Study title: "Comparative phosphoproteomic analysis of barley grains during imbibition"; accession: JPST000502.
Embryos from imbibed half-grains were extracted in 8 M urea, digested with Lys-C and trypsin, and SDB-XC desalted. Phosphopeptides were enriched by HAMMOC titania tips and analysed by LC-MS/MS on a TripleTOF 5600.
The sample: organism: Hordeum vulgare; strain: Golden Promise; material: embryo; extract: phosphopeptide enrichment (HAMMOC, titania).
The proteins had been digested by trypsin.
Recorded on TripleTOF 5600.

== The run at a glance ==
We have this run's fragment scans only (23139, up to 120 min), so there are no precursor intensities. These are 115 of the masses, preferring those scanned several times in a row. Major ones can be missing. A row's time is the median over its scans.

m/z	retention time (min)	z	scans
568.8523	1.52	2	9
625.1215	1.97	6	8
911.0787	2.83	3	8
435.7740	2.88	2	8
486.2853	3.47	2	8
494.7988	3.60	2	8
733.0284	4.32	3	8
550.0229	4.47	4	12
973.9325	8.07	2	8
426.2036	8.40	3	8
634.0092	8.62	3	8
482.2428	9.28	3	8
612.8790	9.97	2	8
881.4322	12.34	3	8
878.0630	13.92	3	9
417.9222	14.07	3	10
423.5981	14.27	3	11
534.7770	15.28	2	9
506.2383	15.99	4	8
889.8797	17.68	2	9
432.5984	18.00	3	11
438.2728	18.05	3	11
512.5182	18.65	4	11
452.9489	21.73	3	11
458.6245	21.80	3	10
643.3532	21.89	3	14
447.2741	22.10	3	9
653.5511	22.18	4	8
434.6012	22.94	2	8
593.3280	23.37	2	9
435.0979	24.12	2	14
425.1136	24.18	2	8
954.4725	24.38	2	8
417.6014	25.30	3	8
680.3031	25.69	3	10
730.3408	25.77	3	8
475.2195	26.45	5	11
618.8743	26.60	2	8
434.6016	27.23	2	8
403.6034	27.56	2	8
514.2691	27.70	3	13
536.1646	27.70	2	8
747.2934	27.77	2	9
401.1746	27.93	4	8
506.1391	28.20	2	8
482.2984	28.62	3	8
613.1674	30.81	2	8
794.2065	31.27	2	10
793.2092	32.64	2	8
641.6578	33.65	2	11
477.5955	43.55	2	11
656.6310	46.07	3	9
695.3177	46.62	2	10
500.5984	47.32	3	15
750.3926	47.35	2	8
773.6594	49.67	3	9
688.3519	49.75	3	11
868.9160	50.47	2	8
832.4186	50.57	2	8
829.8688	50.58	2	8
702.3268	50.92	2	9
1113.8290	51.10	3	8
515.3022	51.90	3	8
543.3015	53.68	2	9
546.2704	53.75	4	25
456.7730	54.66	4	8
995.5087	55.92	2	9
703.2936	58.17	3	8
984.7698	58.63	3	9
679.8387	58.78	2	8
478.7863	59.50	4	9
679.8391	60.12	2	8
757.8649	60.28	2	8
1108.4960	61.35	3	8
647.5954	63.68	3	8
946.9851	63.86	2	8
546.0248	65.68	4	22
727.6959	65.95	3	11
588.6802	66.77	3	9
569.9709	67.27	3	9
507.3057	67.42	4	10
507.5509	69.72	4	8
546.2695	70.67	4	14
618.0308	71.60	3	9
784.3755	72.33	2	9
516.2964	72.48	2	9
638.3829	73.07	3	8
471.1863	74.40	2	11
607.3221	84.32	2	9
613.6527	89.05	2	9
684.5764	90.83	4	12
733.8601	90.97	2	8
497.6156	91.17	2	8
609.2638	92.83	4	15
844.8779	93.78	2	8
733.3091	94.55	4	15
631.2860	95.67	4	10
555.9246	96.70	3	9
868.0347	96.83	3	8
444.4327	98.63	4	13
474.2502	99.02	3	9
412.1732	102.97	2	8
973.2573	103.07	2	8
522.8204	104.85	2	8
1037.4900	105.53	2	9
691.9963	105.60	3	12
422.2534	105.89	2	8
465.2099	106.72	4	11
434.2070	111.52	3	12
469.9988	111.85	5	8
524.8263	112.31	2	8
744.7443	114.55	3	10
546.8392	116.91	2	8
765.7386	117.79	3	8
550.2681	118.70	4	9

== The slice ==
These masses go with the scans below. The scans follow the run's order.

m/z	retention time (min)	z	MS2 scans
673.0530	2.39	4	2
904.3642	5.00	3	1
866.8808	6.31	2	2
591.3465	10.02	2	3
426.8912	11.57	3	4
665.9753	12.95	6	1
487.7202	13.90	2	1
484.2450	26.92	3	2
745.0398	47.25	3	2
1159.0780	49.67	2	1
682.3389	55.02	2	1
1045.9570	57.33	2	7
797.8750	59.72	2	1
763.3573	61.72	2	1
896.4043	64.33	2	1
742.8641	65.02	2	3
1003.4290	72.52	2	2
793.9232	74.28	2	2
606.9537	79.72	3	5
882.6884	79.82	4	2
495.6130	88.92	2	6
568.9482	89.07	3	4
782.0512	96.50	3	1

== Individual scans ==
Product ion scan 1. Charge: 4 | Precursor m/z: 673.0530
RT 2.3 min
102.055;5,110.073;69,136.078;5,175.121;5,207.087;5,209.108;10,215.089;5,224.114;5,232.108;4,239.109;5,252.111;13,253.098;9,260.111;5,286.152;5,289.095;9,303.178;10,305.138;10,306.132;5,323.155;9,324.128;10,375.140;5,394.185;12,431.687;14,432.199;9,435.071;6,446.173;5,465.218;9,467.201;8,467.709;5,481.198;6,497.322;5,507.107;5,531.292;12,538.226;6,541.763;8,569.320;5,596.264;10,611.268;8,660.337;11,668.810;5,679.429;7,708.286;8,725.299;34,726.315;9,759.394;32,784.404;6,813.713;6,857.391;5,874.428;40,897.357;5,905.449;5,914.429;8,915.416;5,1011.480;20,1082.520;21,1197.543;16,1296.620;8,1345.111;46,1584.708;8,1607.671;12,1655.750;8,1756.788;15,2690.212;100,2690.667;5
Peak labels: 110.07 Imm-H | 874.43 y8 | 725.30 b7 | 759.39 y7 | 1082.52 y10 | 1011.48 y9 | 1197.54 y11 | 1756.79 y17 | 431.69 b8^2 | 252.11 b2 | 531.29 y5 | 1607.67 b16 | 394.19 b4 | 660.34 y6 | 596.26 b6 | 303.18 y3 | 305.14 b3-18 | 289.10 internal-GAC[+57.0215] | 465.22 b5 | 467.20 b9^2 | 541.76 y10^2 | 914.43 y18^2 | 708.29 b7-17 | 1655.75 y16 | 1584.71 y15 | 1296.62 y12 | 286.15 y3-17 | 857.39 y8-17 | 446.17 internal-AC[+57.0215]VD | 102.06 Imm-E | 175.12 y1 | 224.11 a2
Candidate: HNAAAMEHATAGAC[+57.0215]VDAHDVEVEGAR [confident, 99%]

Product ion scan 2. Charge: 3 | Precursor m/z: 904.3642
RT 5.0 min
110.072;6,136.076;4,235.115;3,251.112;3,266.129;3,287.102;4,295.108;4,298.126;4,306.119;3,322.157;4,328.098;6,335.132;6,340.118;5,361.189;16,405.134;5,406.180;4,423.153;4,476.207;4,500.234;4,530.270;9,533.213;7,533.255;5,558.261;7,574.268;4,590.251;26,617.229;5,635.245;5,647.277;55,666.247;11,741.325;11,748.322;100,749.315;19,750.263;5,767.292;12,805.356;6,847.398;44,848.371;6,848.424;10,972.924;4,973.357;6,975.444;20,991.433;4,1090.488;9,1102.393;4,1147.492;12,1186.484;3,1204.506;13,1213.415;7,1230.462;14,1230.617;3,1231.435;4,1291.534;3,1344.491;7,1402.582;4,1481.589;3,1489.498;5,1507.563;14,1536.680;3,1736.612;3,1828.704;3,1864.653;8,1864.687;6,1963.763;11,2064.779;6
Peak labels: 748.32 y8 | 647.28 y7 | 847.40 y9 | 590.25 y6 | 975.44 y11 | 361.19 y3 | 1230.46 b11 | 1507.56 b14 | 1204.51 y14 | 1147.49 y13 | 767.29 b7 | 741.33 y17^2 | 1963.76 b20 | 666.25 b6 | 1090.49 y12 | 1344.49 b13 | 1213.42 b11-17 | 2064.78 b21 | 805.36 y18^2 | 1864.69 b19 | 405.13 b4-18 | 750.26 b7-17 | 423.15 b4 | 1102.39 b10 | 136.08 Imm-Y | 476.21 y4 | 1736.61 b17
Candidate: DYGSENTN[+0.9840]GYQGGYGGDGAVTGGGDGER [probable, 95%]

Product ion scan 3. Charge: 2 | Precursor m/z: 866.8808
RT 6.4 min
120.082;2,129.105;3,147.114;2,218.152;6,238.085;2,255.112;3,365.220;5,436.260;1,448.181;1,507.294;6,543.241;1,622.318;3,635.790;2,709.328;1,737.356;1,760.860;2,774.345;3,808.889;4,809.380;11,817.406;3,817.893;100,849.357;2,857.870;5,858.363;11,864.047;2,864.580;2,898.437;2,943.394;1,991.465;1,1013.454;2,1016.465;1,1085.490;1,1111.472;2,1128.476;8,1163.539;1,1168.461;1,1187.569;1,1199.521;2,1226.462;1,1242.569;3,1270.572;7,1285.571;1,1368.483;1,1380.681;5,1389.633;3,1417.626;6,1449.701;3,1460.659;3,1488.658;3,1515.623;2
Peak labels: 817.89 parent-98^2 | 858.36 parent-17^2 | 1270.57 b13-98 | 1417.63 b14-98 | 218.15 y2 | 507.29 y5 | 365.22 y3 | 857.87 parent-18^2 | 1380.68 y13 | 1449.70 y14-98 | 255.11 b3-98 | 1488.66 b15-98 | 774.35 y14^2 | 129.11 y1-18 | 622.32 y6 | 1013.45 b10-98 | 635.79 b13-98^2 | 1199.52 b12-98 | 120.08 Imm-F | 147.11 y1 | 898.44 b9-98 | 1515.62 b14 | 709.33 b14-98^2 | 737.36 y7 | 991.47 y9-17 | 1226.46 b11 | 436.26 y4
Candidate: NAS[+79.9663]ATSLRDDDAAFAK [likely, 65%]; or NASATS[+79.9663]LRDDDAAFAK [unlikely, 20%]; or NASAT[+79.9663]SLRDDDAAFAK [unlikely, 15%]
Localization is not certain.

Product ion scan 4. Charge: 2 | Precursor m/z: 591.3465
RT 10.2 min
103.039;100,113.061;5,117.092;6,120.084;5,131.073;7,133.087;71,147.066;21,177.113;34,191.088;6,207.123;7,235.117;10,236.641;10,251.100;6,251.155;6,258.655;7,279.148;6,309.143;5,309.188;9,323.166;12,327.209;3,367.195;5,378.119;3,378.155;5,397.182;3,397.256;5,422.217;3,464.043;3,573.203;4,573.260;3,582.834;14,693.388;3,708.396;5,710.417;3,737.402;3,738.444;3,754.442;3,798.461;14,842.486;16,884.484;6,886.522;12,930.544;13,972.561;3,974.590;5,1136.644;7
Peak labels: -
Candidate: none found

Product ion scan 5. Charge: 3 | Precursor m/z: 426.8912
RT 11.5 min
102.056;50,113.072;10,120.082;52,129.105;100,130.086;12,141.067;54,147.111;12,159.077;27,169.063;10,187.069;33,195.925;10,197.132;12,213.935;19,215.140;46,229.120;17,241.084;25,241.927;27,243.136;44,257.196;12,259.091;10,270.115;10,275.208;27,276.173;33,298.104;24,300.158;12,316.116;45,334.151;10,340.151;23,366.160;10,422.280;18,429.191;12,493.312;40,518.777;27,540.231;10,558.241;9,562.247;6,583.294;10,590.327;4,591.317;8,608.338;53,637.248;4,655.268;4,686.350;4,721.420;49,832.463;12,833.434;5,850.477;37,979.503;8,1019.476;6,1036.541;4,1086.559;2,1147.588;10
Peak labels: 608.34 y5 | 120.08 Imm-F | 102.06 Imm-E | 721.42 y6 | 215.14 a2 | 316.12 internal-EGE | 243.14 b2 | 493.31 y4 | 850.48 y7 | 276.17 internal-FK | 275.21 y2 | 518.78 y9^2 | 241.08 internal-EE-18 | 298.10 internal-EGE-18 | 422.28 y3 | 229.12 internal-LD | 130.09 y1-17 | 147.11 y1 | 257.20 y2-18 | 300.16 b3 | 429.19 b4 | 832.46 y7-18 | 259.09 internal-EE | 540.23 b5-18 | 583.29 y10^2 | 558.24 b5 | 591.32 y5-17 | 979.50 y8 | 833.43 y7-17 | 590.33 y5-18 | 1036.54 y9
Candidate: LEGEELDAFKK [confident, 99%]

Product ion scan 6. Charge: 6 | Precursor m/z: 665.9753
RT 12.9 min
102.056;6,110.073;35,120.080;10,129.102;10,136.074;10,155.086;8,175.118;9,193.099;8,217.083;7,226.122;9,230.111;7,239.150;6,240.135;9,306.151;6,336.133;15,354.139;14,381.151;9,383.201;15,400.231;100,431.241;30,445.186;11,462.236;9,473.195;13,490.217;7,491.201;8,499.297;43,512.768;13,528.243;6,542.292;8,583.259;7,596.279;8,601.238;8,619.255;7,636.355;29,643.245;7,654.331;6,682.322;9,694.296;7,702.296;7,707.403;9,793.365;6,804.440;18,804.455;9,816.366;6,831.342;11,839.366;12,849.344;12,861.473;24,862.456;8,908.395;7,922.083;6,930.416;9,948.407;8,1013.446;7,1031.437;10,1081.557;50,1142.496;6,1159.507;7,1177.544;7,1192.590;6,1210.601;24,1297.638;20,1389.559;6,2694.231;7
Peak labels: 400.23 y3 | 1081.56 y10 | 499.30 y4 | 110.07 Imm-H | 431.24 y8^2 | 636.36 y5 | 861.47 y8 | 1210.60 y11 | 1297.64 y12 | 336.13 b3-18 | 383.20 y3-17 | 354.14 b3 | 512.77 y9^2 | 473.20 b4-18 | 849.34 b7 | 831.34 b7-18 | 120.08 Imm-F | 1031.44 b9-18 | 136.07 Imm-Y | 804.46 y7 | 930.42 b8-18 | 707.40 y6 | 381.15 internal-DHQ | 175.12 y1 | 948.41 b8 | 491.20 b4 | 601.24 b5-18 | 1159.51 b10-18 | 702.30 b6-18 | 1177.54 b10 | 2694.23 b23 | 490.22 internal-SHHQ | 619.26 b5 | 217.08 b2 | 1192.59 y11-18 | 793.37 b20^3 | 102.06 a1
Candidate: ESHHQTEVTQKPVFDHQDSFSNDSEGYGPAHVPQR [confident, 99%]

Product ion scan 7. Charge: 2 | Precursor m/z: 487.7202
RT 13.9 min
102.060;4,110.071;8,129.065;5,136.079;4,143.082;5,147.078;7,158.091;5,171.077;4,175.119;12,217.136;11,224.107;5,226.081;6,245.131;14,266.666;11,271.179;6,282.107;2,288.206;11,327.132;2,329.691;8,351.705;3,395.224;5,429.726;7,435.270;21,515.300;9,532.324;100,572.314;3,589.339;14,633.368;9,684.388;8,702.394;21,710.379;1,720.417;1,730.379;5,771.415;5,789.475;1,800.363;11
Peak labels: 532.32 y4 | 702.39 y6-98 | 435.27 y3 | 175.12 y1 | 288.21 y2 | 800.36 y6 | 266.67 y4^2 | 515.30 y4-17 | 633.37 y5 | 147.08 a2 | 271.18 y2-17 | 158.09 y1-17 | 395.22 y7-98^2 | 351.71 y6-98^2
Candidate: SSS[+79.9663]TPFLR [probable, 95%]

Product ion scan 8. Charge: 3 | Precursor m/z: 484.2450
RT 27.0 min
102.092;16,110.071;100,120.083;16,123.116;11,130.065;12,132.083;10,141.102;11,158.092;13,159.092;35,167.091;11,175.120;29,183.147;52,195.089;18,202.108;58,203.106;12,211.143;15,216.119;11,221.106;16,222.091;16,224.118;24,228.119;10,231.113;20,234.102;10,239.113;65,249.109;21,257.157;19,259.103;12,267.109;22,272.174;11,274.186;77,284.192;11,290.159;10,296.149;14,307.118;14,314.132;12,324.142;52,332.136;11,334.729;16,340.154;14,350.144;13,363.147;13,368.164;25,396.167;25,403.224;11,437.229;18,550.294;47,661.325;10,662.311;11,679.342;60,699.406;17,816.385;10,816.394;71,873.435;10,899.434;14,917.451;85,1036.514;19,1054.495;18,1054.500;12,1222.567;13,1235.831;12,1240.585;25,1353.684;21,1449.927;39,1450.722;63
Peak labels: 110.07 Imm-H | 917.45 y7 | 274.19 y2 | 816.39 y6 | 239.11 internal-HT | 1450.72 parent | 679.34 y5 | 324.14 internal-WH | 183.15 a2 | 550.29 y4 | 159.09 Imm-W | 175.12 y1 | 1240.59 y9 | 267.11 internal-HE | 1353.68 y10 | 1036.51 y8-18 | 257.16 y2-17 | 437.23 internal-LWH | 120.08 Imm-F | 211.14 b2 | 899.43 y7-18 | 296.15 internal-WH-28 | 1222.57 y9-18 | 158.09 y1-17 | 1054.50 y8 | 662.31 y5-17 | 403.22 y3 | 661.33 y5-18
Candidate: PLWHTHEFEVR [confident, 99%]

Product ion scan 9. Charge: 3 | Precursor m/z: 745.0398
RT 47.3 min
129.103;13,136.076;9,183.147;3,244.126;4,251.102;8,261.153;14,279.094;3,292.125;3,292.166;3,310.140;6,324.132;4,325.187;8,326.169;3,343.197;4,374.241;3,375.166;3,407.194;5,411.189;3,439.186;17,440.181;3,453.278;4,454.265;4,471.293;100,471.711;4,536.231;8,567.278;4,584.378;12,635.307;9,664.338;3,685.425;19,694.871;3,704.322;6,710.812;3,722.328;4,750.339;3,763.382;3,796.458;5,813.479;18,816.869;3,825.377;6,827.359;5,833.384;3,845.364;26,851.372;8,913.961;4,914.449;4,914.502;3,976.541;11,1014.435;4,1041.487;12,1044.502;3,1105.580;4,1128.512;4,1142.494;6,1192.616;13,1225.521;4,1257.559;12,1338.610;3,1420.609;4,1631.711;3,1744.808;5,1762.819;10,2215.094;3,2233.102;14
Peak labels: 471.29 y4 | 845.36 b7 | 685.43 y6 | 813.48 y7 | 261.15 y2 | 2233.10 parent | 1192.62 y10 | 129.10 y1-18 | 1257.56 b11 | 584.38 y5 | 1041.49 b9 | 976.54 y8 | 1762.82 b15 | 136.08 Imm-Y | 251.10 a2 | 536.23 internal-PPDEP | 325.19 internal-PLN | 825.38 b14^2 | 310.14 internal-PPD | 704.32 internal-PVSEYQ | 796.46 y7-17 | 1744.81 b15-18 | 827.36 b7-18 | 407.19 b3 | 1420.61 b12 | 454.27 y4-17 | 1105.58 y9 | 913.96 y16^2 | 244.13 y2-17 | 471.71 b8^2 | 1128.51 b10 | 343.20 internal-QTI | 453.28 y4-18 | 374.24 y3 | 279.09 b2 | 292.17 internal-YK | 694.87 y12^2 | 710.81 b12^2 | 816.87 b14-17^2 | 1631.71 b14-18 | 326.17 internal-EPV
Candidate: DYKPPDEPVSEYQTIPLNK [confident, 99%]

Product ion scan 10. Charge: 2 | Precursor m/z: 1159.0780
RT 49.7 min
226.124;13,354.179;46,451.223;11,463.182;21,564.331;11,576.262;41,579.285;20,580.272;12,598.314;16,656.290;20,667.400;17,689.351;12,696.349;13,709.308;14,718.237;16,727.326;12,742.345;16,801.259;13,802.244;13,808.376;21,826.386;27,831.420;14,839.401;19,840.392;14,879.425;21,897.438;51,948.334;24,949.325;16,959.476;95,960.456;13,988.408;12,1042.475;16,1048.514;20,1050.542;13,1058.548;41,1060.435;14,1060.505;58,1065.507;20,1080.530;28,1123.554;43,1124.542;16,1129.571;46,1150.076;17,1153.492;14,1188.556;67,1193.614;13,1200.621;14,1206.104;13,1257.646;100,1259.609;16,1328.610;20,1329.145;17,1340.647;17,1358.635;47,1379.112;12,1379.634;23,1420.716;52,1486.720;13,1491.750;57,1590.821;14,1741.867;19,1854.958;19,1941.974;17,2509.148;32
Peak labels: 1257.65 y14 | 959.48 y10 | 1188.56 b12 | 1060.51 b10 | 1491.75 y16 | 1420.72 y15 | 897.44 b9 | 1358.64 b14 | 1129.57 y12 | 576.26 y6 | 1058.55 y11 | 826.39 b8 | 808.38 b8-18 | 463.18 y5 | 879.43 b9-18 | 656.29 b6 | 1854.96 b19 | 1741.87 b18 | 1150.08 parent-18^2 | 1340.65 b14-18 | 1941.97 b20 | 1042.48 b10-18 | 1259.61 b13 | 1590.82 y17 | 1200.62 y13 | 831.42 y9 | 709.31 b7-18 | 1486.72 b15 | 727.33 b7 | 689.35 y7
Candidate: SINPDEAVAYGAAVQAAILSGEGN [probable, 90%]

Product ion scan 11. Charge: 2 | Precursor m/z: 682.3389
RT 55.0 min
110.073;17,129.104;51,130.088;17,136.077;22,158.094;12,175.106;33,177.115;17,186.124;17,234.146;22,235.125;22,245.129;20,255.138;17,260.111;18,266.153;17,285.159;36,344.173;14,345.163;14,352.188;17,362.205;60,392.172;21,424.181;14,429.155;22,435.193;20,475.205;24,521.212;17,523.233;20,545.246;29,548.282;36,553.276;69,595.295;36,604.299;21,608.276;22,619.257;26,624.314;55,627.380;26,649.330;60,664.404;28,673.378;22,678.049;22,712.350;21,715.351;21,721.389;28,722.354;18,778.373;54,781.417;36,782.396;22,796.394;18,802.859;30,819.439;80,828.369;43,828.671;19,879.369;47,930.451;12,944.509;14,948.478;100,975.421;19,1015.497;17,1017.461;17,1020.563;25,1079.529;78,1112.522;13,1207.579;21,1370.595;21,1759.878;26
Peak labels: 948.48 y9 | 819.44 y8 | 1079.53 y10 | 362.21 y4 | 649.33 y6 | 129.10 a2 | 285.16 b3 | 548.28 y5 | 595.30 y11-18^2 | 545.25 b5 | 234.15 y2 | 1207.58 y11 | 604.30 y11^2 | 715.35 b7 | 130.09 y1-17 | 1112.52 b11-18 | 930.45 y9-18
Candidate: GVQMEGLTWGASK [confident, 99%]

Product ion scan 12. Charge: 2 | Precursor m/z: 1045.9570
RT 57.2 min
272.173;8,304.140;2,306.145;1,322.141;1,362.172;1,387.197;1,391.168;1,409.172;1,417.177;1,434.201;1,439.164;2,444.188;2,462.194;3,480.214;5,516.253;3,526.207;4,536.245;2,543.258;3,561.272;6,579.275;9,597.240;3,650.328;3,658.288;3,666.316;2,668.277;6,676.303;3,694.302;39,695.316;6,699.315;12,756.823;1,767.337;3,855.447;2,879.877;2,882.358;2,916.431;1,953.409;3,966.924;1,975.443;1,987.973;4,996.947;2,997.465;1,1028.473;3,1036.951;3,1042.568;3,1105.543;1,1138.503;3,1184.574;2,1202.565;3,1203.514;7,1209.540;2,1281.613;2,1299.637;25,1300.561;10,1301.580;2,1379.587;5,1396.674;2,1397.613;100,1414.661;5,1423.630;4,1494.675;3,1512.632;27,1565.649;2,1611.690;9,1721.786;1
Peak labels: 1397.61 y13 | 694.30 b7 | 1512.63 y14 | 1299.64 y13-98 | 699.32 y13^2 | 1300.56 y12 | 579.28 b6 | 1611.69 y15 | 272.17 y2 | 1203.51 y11 | 561.27 b6-18 | 668.28 y6 | 480.21 b5 | 1414.66 y14-98 | 1379.59 y13-18 | 526.21 y4 | 1423.63 b14 | 953.41 y9 | 767.34 y7 | 1036.95 parent-18^2 | 597.24 y5 | 676.30 b7-18 | 1202.57 y12-98 | 1138.50 b11 | 462.19 b5-18 | 1494.68 b15 | 650.33 y13-98^2 | 439.16 y3 | 879.88 y16^2 | 1209.54 b12 | 855.45 y9-98 | 882.36 y8 | 362.17 internal-FVD | 1105.54 y11-98 | 966.92 y18^2 | 1721.79 b18-98 | 756.82 y14^2 | 975.44 b10 | 322.14 internal-SSF | 409.17 internal-SSSF
Candidate: ASSSFVDPPSYADVAASS[+79.9663]PR [probable, 95%]

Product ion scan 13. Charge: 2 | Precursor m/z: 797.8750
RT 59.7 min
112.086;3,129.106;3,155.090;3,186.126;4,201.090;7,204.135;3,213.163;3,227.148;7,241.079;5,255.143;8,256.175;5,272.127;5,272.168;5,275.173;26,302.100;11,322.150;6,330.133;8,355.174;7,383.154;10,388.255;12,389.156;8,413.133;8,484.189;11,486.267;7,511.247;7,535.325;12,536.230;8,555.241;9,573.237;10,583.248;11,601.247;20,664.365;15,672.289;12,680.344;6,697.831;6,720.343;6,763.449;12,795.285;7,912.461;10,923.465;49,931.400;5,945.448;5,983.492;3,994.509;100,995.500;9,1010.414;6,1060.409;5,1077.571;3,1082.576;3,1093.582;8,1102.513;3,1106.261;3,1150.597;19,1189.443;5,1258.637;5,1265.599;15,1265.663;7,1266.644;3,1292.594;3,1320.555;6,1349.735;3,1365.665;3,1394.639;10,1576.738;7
Peak labels: 994.51 y9 | 923.47 y8 | 275.17 y3 | 601.25 b6 | 1150.60 y11 | 1265.60 y12 | 664.37 y6 | 535.33 y5 | 672.29 b7 | 763.45 y7 | 388.26 y4 | 302.10 internal-EDG | 1394.64 y13 | 1093.58 y10 | 330.13 b3 | 201.09 b2 | 1320.56 b12 | 697.83 y13^2 | 1060.41 b10 | 272.13 internal-DGV | 931.40 b9 | 204.14 y2 | 1292.59 a12
Candidate: AEEDGVAC[+57.0215]VEFIAGK [probable, 95%]; or AEEDGVAC[+57.0215]VEFLAGK [unlikely, 5%]
Mass alone cannot separate the I and L versions.

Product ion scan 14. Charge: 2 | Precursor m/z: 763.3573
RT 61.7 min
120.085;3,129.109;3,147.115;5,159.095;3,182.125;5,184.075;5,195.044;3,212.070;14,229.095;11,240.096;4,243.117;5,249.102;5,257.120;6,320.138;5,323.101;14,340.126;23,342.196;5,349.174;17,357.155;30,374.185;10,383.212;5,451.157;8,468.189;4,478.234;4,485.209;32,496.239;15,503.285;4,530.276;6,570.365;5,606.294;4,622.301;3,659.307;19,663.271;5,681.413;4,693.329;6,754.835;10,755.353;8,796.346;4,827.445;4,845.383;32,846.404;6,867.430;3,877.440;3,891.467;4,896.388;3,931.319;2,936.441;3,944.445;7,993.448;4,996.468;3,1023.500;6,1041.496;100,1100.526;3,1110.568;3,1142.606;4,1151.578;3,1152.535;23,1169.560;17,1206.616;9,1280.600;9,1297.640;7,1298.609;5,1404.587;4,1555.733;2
Peak labels: 1041.50 y8 | 485.21 b4 | 845.38 y6 | 357.16 b3 | 340.13 b3-17 | 1152.54 y9-17 | 659.31 y5 | 1169.56 y9 | 349.17 y3 | 496.24 y4 | 212.07 b2-17 | 229.10 b2 | 754.84 parent-17^2 | 1280.60 y10-17 | 1297.64 y10 | 944.45 y7 | 1023.50 y8-18 | 147.12 y1 | 383.21 internal-PVW | 468.19 b4-17 | 478.23 y4-18
Candidate: NNQQPVWYFSDK [confident, 99%]

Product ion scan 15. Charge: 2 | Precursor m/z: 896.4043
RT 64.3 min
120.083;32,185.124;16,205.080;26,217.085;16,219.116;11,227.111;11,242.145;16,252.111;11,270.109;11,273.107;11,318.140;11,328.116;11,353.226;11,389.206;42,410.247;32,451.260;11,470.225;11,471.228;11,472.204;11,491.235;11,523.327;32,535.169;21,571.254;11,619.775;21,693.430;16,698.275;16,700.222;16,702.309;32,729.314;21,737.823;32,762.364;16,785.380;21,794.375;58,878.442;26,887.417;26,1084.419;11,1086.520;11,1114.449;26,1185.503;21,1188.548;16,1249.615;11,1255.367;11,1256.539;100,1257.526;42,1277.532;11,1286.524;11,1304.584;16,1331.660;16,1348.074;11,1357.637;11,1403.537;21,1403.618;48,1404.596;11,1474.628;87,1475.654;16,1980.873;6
Peak labels: 1256.54 b13 | 1474.63 b15 | 794.38 b16^2 | 1403.62 b14 | 389.21 y4 | 120.08 Imm-F | 702.31 b14^2 | 737.82 b15^2 | 205.08 y2 | 887.42 parent-18^2 | 1114.45 b11 | 619.78 b13-18^2 | 1185.50 b12 | 217.09 b2 | 1304.58 y13 | 470.23 b5-18
Candidate: TDTGLSDTHDAAAFALGE [probable, 90%]

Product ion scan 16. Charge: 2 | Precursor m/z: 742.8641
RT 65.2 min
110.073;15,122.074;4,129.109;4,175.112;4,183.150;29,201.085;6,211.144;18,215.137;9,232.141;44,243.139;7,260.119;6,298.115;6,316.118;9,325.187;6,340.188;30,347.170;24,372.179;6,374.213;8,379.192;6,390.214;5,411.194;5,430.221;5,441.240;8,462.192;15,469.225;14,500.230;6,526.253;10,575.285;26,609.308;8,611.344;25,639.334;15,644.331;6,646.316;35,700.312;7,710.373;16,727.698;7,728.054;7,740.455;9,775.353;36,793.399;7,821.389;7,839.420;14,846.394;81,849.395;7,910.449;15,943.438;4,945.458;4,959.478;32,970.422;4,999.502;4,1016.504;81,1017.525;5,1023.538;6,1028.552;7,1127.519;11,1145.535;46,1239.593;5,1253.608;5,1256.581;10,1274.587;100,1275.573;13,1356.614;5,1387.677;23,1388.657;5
Peak labels: 1274.59 y12 | 1016.50 y10 | 846.39 y8 | 1145.54 y11 | 232.14 y2 | 775.35 y7 | 646.32 y6 | 959.48 y9 | 340.19 b3 | 183.15 a2 | 575.29 y5 | 611.34 a6 | 347.17 y3 | 1387.68 y13 | 211.14 b2 | 710.37 b7 | 639.33 b6 | 462.19 y4 | 910.45 b9 | 839.42 b8 | 469.23 b4 | 1127.52 y11-18 | 526.25 b5 | 1256.58 y12-18 | 821.39 b8-18 | 372.18 internal-LEE | 1023.54 b10 | 1253.61 b12
Candidate: PLEEGLAEAIDDGR [confident, 99%]

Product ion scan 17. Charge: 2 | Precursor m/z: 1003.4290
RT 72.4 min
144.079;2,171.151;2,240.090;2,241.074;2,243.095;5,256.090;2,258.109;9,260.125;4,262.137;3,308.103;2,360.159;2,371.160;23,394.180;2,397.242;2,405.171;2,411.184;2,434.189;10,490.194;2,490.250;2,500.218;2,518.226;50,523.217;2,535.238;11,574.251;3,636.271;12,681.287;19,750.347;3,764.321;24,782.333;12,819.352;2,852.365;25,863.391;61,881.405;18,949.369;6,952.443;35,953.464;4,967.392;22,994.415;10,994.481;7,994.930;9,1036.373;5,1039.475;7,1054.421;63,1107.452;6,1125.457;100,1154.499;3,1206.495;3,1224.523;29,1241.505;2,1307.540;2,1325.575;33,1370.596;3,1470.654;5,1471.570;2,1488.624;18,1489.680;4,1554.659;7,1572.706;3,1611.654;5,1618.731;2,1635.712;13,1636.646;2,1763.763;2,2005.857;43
Peak labels: 1125.46 y11 | 1054.42 y10 | 863.39 b7-18 | 518.23 b4 | 2005.86 parent | 952.44 b8 | 1325.58 y13 | 1224.52 y12 | 852.37 y8 | 764.32 b6-18 | 371.16 b3 | 967.39 y9 | 681.29 b5 | 1488.62 y14 | 881.41 b7 | 1635.71 y15 | 782.33 b6 | 535.24 y5 | 434.19 y4 | 994.42 parent-18^2 | 258.11 internal-EQ | 994.93 parent-17^2 | 1554.66 b14-18 | 1039.48 b9 | 1107.45 y11-18 | 949.37 y9-18 | 243.10 b2 | 260.13 internal-TTG | 262.14 y2 | 1206.50 y12-18 | 1370.60 b12 | 1154.50 b10 | 500.22 b4-18 | 1307.54 y13-18 | 1763.76 y16
Candidate: [+42.0106]-AEQFYTVASDSETTGDDK [confident, 99%]

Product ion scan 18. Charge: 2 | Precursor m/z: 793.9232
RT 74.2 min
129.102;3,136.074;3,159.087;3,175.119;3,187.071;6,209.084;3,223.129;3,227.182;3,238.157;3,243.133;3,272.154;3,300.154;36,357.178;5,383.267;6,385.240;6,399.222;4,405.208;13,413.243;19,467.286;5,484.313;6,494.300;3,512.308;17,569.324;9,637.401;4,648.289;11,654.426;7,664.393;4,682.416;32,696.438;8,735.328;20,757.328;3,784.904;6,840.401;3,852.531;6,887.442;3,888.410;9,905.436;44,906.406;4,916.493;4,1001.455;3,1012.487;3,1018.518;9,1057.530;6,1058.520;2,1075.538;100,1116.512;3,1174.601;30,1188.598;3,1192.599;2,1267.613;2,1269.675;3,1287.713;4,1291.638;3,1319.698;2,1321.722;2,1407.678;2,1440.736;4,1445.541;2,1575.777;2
Peak labels: 1075.54 y11 | 905.44 y9 | 300.15 b3 | 682.42 b7 | 1174.60 y12 | 735.33 y7 | 413.24 b4 | 512.31 b5 | 405.21 y4 | 648.29 y6 | 1018.52 y10 | 888.41 y9-17 | 569.32 b6 | 1057.53 y11-18 | 484.31 a5 | 187.07 b2 | 383.27 internal-LLVG | 784.90 parent-18^2 | 852.53 b9 | 664.39 b7-18 | 1287.71 y13 | 1440.74 b15 | 243.13 internal-EL | 129.10 y1-18 | 494.30 b5-18 | 1269.68 b13 | 1058.52 y11-17
Candidate: GELLVGIIGSNESGNK [confident, 98%]

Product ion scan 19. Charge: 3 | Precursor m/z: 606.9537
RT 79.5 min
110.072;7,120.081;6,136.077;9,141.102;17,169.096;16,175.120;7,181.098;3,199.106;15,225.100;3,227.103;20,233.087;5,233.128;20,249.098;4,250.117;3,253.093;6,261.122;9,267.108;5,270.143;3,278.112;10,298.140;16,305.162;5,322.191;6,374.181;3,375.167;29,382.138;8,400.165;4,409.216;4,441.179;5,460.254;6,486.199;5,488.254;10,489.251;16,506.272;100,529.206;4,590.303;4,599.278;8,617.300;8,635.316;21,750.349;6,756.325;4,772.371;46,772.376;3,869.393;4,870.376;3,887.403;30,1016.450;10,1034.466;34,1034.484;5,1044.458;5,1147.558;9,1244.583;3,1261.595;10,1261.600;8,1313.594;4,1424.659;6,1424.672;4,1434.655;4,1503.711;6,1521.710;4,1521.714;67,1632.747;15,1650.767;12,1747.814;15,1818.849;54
Peak labels: 506.27 y4 | 1521.71 y12 | 1818.85 parent | 1034.47 y8 | 887.40 y7 | 375.17 internal-PYN | 635.32 y5 | 227.10 internal-PE | 233.13 internal-PY-28 | 141.10 a2 | 298.14 b3 | 489.25 y4-17 | 169.10 b2 | 1632.75 y13-18 | 199.11 internal-PE-28 | 1747.81 y14 | 1650.77 y13 | 1261.60 y10 | 1016.45 y8-18 | 278.11 internal-YN | 488.25 y4-18 | 136.08 Imm-Y | 261.12 internal-PY | 1147.56 y9 | 382.14 internal-DHE | 617.30 y5-18 | 110.07 Imm-H | 175.12 y1 | 1503.71 y12-18 | 253.09 internal-DH | 1424.66 y11 | 750.35 internal-PYNLFD | 120.08 Imm-F | 322.19 y2 | 305.16 y2-17 | 267.11 internal-HE | 529.21 internal-FDHE | 1313.59 b11 | 409.22 y3 | 400.17 internal-FDH | 249.10 internal-HE-18 | 869.39 y7-18 | 772.38 y6 | 270.14 a3 | 1244.58 y10-17 | 870.38 y7-17 | 225.10 internal-DH-28
Candidate: APEPYNLFDHEPSFR [confident, 99%]

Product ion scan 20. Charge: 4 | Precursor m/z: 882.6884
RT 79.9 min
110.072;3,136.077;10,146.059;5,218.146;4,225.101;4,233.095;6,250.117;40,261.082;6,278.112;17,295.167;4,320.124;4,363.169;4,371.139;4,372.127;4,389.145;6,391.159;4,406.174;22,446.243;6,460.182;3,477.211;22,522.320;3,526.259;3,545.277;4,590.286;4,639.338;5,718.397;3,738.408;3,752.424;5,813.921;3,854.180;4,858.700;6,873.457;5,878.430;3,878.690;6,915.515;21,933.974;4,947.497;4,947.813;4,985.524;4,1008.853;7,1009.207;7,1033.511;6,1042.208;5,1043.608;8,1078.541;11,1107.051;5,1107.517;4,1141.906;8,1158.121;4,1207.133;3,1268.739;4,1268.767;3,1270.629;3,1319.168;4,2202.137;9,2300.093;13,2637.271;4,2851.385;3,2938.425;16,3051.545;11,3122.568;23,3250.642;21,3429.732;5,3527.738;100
Peak labels: 3527.74 parent | 250.12 a2 | 3122.57 y29 | 406.17 b3 | 477.21 b4 | 915.52 y9 | 3250.64 y30 | 278.11 b2 | 2938.43 y27 | 2300.09 y21 | 3051.55 y28 | 136.08 Imm-Y | 2202.14 y21-98 | 1043.61 y10 | 389.15 b3-17 | 1033.51 y19^2 | 261.08 b2-17 | 873.46 b8-18 | 1107.05 y20^2 | 1319.17 y24^2 | 2637.27 y24 | 218.15 y2 | 590.29 b5 | 854.18 y31^4 | 363.17 internal-YQA | 1158.12 y22-98^2 | 460.18 b4-17 | 110.07 Imm-H | 2851.39 y26 | 1268.77 y12 | 878.43 parent-17^4
Candidate: NYQAISTISHISFAEDESVS[+79.9663]PKKPTSIAEVAK [likely, 70%]; or NYQAISTISHISFAEDES[+79.9663]VSPKKPTSIAEVAK [unlikely, 20%]
Localization is not certain.

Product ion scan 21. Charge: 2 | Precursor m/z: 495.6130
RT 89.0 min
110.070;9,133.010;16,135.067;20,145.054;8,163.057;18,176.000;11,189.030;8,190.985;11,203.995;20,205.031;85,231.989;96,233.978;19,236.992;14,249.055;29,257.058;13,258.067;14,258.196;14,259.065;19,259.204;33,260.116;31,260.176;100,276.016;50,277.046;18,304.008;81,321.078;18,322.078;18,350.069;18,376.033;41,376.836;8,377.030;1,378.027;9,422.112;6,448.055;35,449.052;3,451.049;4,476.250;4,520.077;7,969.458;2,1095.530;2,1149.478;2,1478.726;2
Peak labels: -
Candidate: unidentified

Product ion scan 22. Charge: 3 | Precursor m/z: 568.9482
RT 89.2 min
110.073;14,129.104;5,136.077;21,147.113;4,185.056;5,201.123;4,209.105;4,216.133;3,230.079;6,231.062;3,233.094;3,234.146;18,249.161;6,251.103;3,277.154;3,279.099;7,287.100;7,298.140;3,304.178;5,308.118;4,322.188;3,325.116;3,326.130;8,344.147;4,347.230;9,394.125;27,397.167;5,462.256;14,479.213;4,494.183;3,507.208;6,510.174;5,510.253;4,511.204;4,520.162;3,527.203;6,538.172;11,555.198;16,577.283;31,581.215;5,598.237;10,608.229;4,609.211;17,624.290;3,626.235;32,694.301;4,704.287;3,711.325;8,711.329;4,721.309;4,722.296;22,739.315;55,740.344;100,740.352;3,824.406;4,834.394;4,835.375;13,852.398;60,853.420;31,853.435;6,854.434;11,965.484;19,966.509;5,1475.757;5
Peak labels: 740.34 y6 | 852.40 b8 | 739.32 b7 | 626.24 b6 | 577.28 y5 | 394.13 internal-YDD | 722.30 b7-17 | 136.08 Imm-Y | 965.48 b9 | 234.15 y2 | 609.21 b6-17 | 555.20 b5 | 110.07 Imm-H | 462.26 y4 | 835.38 b8-17 | 538.17 b5-17 | 598.24 a6 | 347.23 y3 | 711.33 a7 | 326.13 internal-GMH | 279.10 internal-YD | 287.10 b3 | 527.20 a5 | 230.08 b2 | 507.21 internal-IYDD | 853.44 y7 | 249.16 internal-IY-28 | 397.17 internal-GMHA | 1475.76 y13 | 129.10 y1-18 | 966.51 y8 | 721.31 b7-18 | 209.11 internal-HA | 344.15 internal-DDL | 608.23 b6-18 | 147.11 y1 | 824.41 a8 | 201.12 internal-LS | 834.39 b8-18 | 251.10 internal-YD-28 | 322.19 internal-HAL | 231.06 internal-DD | 216.13 y2-18 | 277.15 internal-IY
Candidate: DNGMHALIIYDDLSK [confident, 99%]

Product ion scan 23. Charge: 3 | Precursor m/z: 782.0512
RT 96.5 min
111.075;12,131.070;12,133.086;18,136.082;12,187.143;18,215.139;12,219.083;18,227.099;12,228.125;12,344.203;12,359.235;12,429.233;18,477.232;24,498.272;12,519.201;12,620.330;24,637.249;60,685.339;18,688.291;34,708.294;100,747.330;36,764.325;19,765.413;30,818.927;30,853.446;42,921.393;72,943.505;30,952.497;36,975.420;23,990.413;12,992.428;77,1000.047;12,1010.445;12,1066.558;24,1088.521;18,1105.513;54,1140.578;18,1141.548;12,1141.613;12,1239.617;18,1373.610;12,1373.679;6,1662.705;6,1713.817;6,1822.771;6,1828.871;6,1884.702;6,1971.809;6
Peak labels: 708.29 y6 | 992.43 y9 | 921.39 y8 | 637.25 y5 | 1105.51 y10 | 853.45 b8 | 477.23 y4 | 975.42 y9-17 | 187.14 a2 | 685.34 b6 | 1239.62 b12 | 215.14 b2 | 1373.61 y13-17
Candidate: TIEVQNPATGEVLANVAC[+57.0215]MGNR [probable, 90%]

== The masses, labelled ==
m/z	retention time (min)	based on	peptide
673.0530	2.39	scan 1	HNAAAMEHATAGAC[+57.0215]VDAHDVEVEGAR
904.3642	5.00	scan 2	DYGSENTN[+0.9840]GYQGGYGGDGAVTGGGDGER
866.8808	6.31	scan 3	NAS[+79.9663]ATSLRDDDAAFAK (site uncertain)
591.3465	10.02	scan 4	no label
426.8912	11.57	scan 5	LEGEELDAFKK
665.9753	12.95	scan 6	ESHHQTEVTQKPVFDHQDSFSNDSEGYGPAHVPQR
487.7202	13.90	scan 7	SSS[+79.9663]TPFLR
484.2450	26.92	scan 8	PLWHTHEFEVR
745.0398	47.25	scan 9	DYKPPDEPVSEYQTIPLNK
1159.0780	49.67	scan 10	SINPDEAVAYGAAVQAAILSGEGN
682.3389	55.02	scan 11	GVQMEGLTWGASK
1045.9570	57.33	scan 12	ASSSFVDPPSYADVAASS[+79.9663]PR
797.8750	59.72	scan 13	AEEDGVAC[+57.0215]VEFIAGK
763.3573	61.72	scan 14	NNQQPVWYFSDK
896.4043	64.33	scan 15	TDTGLSDTHDAAAFALGE
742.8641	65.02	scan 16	PLEEGLAEAIDDGR
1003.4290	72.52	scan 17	[+42.0106]-AEQFYTVASDSETTGDDK
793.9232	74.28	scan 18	GELLVGIIGSNESGNK
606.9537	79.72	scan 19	APEPYNLFDHEPSFR
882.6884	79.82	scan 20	NYQAISTISHISFAEDESVS[+79.9663]PKKPTSIAEVAK (site uncertain)
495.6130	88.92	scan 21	no label
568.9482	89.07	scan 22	DNGMHALIIYDDLSK
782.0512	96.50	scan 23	TIEVQNPATGEVLANVAC[+57.0215]MGNR